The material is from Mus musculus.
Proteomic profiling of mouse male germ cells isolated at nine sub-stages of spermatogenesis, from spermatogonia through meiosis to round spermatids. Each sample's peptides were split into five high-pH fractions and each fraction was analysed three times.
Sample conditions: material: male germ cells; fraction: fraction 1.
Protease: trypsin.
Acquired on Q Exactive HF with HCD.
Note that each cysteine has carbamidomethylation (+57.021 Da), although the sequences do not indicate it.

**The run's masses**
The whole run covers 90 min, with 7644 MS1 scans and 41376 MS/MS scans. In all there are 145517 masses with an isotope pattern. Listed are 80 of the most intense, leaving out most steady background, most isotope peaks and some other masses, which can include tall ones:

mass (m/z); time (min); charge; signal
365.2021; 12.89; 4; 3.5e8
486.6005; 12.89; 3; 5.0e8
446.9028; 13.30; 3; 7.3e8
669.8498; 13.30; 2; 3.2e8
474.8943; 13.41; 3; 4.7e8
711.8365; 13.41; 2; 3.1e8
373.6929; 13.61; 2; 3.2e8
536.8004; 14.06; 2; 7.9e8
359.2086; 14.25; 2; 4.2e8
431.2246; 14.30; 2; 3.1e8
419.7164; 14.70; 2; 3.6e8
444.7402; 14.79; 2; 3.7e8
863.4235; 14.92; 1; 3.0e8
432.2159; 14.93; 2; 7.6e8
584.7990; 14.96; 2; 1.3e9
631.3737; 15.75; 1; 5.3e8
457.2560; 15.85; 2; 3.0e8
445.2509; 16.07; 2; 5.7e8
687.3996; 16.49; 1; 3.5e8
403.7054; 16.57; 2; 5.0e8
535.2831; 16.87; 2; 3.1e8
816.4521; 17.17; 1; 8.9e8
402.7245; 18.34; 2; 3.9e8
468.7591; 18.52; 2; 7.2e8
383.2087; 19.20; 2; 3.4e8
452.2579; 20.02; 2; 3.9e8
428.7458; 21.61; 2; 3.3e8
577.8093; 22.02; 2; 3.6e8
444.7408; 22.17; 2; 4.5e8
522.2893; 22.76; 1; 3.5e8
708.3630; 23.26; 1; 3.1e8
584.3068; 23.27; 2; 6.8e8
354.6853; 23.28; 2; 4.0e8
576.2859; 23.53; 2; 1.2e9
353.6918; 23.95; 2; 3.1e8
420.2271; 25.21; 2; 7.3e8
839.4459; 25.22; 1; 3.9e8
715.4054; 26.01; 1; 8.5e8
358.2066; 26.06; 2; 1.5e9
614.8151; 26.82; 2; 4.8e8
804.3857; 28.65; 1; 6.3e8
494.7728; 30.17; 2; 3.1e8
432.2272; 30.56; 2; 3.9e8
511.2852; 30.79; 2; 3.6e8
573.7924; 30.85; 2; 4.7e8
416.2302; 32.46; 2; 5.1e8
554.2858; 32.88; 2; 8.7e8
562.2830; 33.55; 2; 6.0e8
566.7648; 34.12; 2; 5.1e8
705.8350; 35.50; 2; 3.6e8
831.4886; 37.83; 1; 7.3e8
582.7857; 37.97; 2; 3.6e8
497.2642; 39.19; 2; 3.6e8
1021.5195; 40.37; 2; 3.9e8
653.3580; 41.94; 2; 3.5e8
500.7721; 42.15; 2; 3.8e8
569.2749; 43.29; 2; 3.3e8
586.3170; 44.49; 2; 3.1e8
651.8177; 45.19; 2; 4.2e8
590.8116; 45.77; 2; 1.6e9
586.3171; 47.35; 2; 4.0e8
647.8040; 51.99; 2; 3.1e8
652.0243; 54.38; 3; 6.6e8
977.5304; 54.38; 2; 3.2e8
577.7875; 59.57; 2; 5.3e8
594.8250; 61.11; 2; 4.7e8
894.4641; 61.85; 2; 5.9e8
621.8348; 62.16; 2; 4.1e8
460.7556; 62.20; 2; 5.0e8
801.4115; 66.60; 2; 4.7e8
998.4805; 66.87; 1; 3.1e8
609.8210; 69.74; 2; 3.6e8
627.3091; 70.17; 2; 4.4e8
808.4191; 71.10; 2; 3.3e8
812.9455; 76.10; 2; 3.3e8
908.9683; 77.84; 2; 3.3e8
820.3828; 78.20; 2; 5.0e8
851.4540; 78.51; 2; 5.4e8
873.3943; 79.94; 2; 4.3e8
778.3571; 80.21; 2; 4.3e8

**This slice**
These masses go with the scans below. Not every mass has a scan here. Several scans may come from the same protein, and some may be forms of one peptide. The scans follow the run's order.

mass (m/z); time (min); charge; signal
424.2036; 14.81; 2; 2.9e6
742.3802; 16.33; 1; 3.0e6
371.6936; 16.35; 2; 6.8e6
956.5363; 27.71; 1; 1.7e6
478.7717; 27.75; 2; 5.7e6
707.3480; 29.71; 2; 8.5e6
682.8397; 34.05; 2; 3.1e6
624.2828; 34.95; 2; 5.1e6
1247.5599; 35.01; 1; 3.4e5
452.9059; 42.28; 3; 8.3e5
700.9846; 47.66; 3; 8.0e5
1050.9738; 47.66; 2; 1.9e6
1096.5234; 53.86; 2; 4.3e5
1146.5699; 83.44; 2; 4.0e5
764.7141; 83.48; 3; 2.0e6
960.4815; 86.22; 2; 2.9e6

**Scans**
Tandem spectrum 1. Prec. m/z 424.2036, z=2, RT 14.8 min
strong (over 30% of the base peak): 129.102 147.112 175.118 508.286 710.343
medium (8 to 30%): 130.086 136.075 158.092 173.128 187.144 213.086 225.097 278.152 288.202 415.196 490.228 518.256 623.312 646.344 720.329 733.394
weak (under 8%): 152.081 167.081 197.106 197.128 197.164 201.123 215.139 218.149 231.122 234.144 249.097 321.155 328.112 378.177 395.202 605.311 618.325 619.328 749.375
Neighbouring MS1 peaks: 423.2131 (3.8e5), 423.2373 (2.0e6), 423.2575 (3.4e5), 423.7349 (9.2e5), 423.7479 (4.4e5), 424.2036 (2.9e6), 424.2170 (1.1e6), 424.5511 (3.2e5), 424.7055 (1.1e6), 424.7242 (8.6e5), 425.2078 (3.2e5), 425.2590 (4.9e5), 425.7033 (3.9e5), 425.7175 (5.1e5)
Proposed peptide: HSDLGYR 99%
From: Lysophosphatidylserine lipase ABHD12 (Abhd12, Q99LR1)
Peak labels: y6 (710.343) | y4 (508.286) | y1 (175.118) | imm(Y) (136.075) | y5 (623.312) | b2 (225.097) | y1-NH3 (158.092) | parent-H2O++ (415.196) | y3-NH3 (378.177) | y2-NH3 (321.155) | y3 (395.202)

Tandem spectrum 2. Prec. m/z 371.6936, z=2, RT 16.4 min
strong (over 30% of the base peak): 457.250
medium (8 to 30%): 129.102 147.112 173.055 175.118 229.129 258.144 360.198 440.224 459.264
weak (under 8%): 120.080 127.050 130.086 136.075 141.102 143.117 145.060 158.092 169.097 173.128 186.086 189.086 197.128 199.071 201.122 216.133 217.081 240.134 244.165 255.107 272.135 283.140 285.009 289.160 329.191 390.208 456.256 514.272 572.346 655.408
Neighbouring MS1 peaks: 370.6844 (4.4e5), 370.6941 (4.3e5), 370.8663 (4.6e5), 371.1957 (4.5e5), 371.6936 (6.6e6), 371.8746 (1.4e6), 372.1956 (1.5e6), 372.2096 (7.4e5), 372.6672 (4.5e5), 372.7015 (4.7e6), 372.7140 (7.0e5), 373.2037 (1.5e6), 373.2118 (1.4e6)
Proposed peptide: DGLQGPR 95%
From: Multiple epidermal growth factor-like domains protein 8 (Megf8, P60882) (or a close relative)
Peak labels: y4 (457.250) | y1 (175.118) | y4++ (229.129) | y4-NH3 (440.224) | b2 (173.055) | a3 (258.144) | a2 (145.060) | y1-NH3 (158.092) | internal QG (186.086) | internal QGP (283.140) | y3 (329.191)

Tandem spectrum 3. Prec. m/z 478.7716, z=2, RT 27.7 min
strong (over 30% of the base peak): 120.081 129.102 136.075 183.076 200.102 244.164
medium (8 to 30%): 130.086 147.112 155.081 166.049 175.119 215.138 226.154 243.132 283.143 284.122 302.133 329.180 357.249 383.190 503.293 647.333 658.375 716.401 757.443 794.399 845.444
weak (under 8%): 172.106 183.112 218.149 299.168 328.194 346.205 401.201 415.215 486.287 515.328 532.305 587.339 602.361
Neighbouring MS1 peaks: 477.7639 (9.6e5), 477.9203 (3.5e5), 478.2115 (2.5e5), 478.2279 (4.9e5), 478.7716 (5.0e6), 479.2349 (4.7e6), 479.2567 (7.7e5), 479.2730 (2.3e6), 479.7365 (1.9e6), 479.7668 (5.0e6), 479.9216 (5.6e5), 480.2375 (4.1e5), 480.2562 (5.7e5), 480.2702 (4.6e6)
Proposed peptide: AQVATELPK 99%
From: Chromodomain-helicase-DNA-binding protein 1-like (Chd1l, Q9CXF7)
Peak labels: b2 (200.102) | y2 (244.164) | b2-NH3 (183.076) | y1-H2O (129.102) | y1 (147.112) | y7 (757.443) | y6 (658.375) | internal ATE-H2O (284.122) | y1-NH3 (130.086) | y2-H2O (226.154) | internal ATE (302.133) | y3 (357.249) | internal ATEL (415.215) | y4 (486.287) | b3 (299.168) | internal VATE (401.201) | a2 (172.106) | y5 (587.339)
Further peaks fit a co-eluting peptide: YFDSVQAK, charge 2, m/z 479.24; its peaks: y2 (218.149) | y3 (346.205) | y5 (532.305) | y6 (647.333) | y7 (794.399)

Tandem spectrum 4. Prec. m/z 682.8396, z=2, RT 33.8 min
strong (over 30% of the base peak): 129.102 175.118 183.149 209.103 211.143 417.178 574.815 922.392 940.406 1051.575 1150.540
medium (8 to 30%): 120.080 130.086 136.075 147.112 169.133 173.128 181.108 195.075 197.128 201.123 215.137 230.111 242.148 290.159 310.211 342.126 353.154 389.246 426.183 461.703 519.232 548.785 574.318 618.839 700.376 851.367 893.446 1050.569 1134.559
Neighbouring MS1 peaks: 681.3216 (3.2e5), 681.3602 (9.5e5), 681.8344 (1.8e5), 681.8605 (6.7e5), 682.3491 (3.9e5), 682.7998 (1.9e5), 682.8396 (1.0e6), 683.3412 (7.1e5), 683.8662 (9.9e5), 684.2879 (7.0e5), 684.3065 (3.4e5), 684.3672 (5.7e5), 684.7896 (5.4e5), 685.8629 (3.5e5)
Proposed peptide: HSQPASSSSAPLVP 90%
From: Chromodomain-helicase-DNA-binding protein 1-like (Chd1l, Q9CXF7)
Peak labels: b10 (940.406) | b12 (1150.540) | b10-H2O (922.392) | b10-H2O++ (461.703) | y2 (215.137) | b11++ (519.232) | y3-H2O (310.211) | b3 (353.154) | b9-H2O++ (426.183) | y2-H2O (197.128)

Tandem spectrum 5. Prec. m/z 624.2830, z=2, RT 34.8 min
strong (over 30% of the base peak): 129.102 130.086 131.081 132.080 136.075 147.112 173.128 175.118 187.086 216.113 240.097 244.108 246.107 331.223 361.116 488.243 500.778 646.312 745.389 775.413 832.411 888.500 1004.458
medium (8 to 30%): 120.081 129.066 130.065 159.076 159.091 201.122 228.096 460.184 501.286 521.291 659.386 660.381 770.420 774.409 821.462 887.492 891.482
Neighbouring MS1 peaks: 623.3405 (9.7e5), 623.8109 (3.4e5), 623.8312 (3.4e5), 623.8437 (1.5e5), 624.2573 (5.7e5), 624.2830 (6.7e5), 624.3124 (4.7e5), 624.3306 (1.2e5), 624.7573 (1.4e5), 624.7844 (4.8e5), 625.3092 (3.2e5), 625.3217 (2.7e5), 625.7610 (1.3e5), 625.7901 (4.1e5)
Proposed peptide: GWGDSVGTPSER 99%
From: Lysophosphatidylserine lipase ABHD12 (Abhd12, Q99LR1)
Peak labels: y1 (175.118) | y6 (646.312) | y10 (1004.458) | a2 (216.113) | b2 (244.108) | y4 (488.243) | y8 (832.411) | imm(W) (159.091)

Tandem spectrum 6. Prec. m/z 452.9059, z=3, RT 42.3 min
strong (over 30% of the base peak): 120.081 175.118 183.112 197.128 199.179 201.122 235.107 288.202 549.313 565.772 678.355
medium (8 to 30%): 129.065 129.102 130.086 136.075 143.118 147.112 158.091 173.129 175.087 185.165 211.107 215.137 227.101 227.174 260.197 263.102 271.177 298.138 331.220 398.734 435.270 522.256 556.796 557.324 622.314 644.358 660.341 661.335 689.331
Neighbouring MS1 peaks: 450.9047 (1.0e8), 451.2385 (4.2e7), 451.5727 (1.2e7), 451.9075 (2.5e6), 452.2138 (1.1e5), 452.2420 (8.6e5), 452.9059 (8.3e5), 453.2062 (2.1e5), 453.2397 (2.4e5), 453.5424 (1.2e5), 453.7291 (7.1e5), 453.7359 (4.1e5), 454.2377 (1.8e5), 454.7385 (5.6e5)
Proposed peptide: ILSPEELEDRR 99%
From: Chromodomain-helicase-DNA-binding protein 1-like (Chd1l, Q9CXF7)
Peak labels: y1 (175.118) | y9++ (565.772) | a2 (199.179) | y2 (331.220) | y8++ (522.256) | b2 (227.174) | y1-NH3 (158.091) | y10++ (622.314)

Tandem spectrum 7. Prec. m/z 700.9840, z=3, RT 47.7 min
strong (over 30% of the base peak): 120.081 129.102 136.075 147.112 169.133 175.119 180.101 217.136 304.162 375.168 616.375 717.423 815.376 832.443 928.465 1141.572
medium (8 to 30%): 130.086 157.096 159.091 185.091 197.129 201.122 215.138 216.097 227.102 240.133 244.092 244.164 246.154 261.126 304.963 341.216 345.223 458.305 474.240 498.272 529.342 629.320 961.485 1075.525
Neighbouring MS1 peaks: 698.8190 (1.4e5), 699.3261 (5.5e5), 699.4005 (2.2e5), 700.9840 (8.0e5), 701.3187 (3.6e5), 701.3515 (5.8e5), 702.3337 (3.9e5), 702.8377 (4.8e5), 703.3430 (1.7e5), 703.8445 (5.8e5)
Proposed peptide: IMDSSQNSYNEDTSALVAR 99%
From: DNA replication complex GINS protein PSF3 (Gins3, Q9CY94)
Peak labels: y1 (175.119) | imm(Y) (136.075) | a2 (217.136) | y6 (616.375) | y8 (832.443) | y7 (717.423) | y5 (529.342) | y2 (246.154) | y4 (458.305) | y10 (1075.525) | y9 (961.485) | y3 (345.223)

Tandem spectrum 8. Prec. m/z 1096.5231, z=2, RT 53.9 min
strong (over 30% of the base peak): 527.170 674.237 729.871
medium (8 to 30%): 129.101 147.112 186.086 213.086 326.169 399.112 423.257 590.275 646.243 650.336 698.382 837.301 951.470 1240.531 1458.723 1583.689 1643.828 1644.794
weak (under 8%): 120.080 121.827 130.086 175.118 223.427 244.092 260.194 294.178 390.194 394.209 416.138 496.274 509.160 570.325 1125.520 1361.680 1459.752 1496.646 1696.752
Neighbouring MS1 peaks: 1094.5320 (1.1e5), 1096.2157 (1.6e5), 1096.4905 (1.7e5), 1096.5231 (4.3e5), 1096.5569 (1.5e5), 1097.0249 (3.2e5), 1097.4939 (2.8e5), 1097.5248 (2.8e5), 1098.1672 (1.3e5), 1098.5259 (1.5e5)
Proposed peptide: VAPDLISQQDTCVDSTSSLR 90%
From: Caspase activity and apoptosis inhibitor 1 (Caap1, Q8VDY9)
Peak labels: y14 (1583.689) | y11 (1240.531) | y6 (650.336) | y1 (175.118) | y10 (1125.520) | y15 (1696.752) | y13 (1496.646) | b5 (496.274)

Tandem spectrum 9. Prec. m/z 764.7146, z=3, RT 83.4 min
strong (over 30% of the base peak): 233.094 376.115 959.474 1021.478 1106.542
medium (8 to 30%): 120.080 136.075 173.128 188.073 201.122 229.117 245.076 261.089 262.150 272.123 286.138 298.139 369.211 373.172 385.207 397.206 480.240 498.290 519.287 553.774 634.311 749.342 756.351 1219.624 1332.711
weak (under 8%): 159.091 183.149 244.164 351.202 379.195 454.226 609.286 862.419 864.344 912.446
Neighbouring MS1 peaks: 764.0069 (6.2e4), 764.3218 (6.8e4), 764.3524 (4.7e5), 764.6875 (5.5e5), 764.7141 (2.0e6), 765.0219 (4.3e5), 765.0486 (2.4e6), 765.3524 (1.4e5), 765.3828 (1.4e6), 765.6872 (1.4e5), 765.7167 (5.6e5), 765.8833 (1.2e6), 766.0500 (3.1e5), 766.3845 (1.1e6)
Proposed peptide: MEDLSLGDVLLFPIDDKESR 99%
From: Chromodomain-helicase-DNA-binding protein 1-like (Chd1l, Q9CXF7)
Peak labels: y8 (959.474) | b3 (376.115) | y9 (1106.542) | a2 (233.094) | imm(F) (120.080) | b2 (261.089) | y10 (1219.624) | internal LS (201.122) | y8++ (480.240) | y4 (519.287) | y5 (634.311) | y11 (1332.711) | internal GDV (272.123) | y2 (262.150) | internal LGDV (385.207) | internal DL (229.117) | y6 (749.342) | y9++ (553.774) | internal DKE (373.172) | internal ED (245.076) | internal LS-CO (173.128) | internal LGD (286.138) | y7 (862.419)
Further peaks fit a co-eluting peptide: WGEAGAEYVVESTGVFTTMEK, charge 3, m/z 764.35; its peaks: y5 (609.286) | y6 (756.351) | b8 (864.344) | y8 (912.446)

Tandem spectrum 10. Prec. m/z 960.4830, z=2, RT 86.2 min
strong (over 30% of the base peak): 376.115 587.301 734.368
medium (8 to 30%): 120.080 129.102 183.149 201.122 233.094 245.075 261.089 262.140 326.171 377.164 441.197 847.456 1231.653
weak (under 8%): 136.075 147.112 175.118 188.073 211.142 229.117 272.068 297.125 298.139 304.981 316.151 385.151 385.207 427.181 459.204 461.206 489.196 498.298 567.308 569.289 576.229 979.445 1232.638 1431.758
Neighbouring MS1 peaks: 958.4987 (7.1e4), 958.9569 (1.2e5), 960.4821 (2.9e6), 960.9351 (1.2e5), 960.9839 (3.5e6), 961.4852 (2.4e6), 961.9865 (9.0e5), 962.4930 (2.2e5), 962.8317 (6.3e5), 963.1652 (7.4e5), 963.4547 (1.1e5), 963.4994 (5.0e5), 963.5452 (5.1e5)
Against scan 9, this peptide measures about 372.17 Da lighter. Shared peaks include that scan's b2 and b3. Moved by the same mass: that scan's y4 to 147.112 (y1 here), y5 to 262.140 (y2 here), y6 to 377.164 (y3 here), y8 to 587.301 (y5 here), y9 to 734.368 (y6 here).
Proposed peptide: MEDLSLGDVLLFPIDDK 99%
From: Chromodomain-helicase-DNA-binding protein 1-like (Chd1l, Q9CXF7)
Peak labels: y5 (587.301) | b3 (376.115) | y6 (734.368) | y3 (377.164) | y11 (1231.653) | b2 (261.089) | y7 (847.456) | y2 (262.140) | internal PIDD (441.197) | y1-H2O (129.102) | a2 (233.094) | internal PID (326.171) | internal LS (201.122) | internal ED (245.075) | imm(F) (120.080) | internal PI-CO (183.149) | y13 (1431.758) | y1 (147.112) | internal DL (229.117) | internal LGDV (385.207) | y5-H2O (569.289) | internal PI (211.142) | b5 (576.229) | internal DLS (316.151) | internal DLS-H2O (298.139) | a4 (461.206) | b4 (489.196)

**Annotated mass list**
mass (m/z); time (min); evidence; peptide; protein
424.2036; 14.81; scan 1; HSDLGYR; Abhd12
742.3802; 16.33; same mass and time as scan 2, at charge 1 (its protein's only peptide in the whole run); DGLQGPR; Megf8 (or a close relative) (rests on one peptide)
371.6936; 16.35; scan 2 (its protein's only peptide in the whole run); DGLQGPR; Megf8 (or a close relative) (rests on one peptide)
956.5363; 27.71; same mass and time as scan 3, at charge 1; AQVATELPK; Chd1l
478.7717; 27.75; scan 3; AQVATELPK; Chd1l
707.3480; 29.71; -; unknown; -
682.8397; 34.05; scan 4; HSQPASSSSAPLVP; Chd1l
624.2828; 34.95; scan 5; GWGDSVGTPSER; Abhd12
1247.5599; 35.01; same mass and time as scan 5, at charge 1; GWGDSVGTPSER; Abhd12
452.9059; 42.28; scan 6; ILSPEELEDRR; Chd1l
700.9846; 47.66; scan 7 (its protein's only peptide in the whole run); IMDSSQNSYNEDTSALVAR; Gins3 (rests on one peptide)
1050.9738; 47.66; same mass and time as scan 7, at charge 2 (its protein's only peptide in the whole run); IMDSSQNSYNEDTSALVAR; Gins3 (rests on one peptide)
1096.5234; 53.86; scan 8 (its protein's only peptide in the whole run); VAPDLISQQDTCVDSTSSLR; Caap1 (rests on one peptide)
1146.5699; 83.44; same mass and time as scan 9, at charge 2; MEDLSLGDVLLFPIDDKESR; Chd1l
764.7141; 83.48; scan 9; MEDLSLGDVLLFPIDDKESR; Chd1l
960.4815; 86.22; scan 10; MEDLSLGDVLLFPIDDK; Chd1l

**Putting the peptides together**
- Scans 1 and 5: 2 peptides of Lysophosphatidylserine lipase ABHD12 (Abhd12, Q99LR1). These scans cover residues 207-218 and 365-371 of its 398 residues.
- Scans 3, 4, 6, 9 and 10: 5 peptides of Chromodomain-helicase-DNA-binding protein 1-like (Chd1l, Q9CXF7). These scans cover residues 258-266, 639-649, 777-796 and 887-900 of its 900 residues.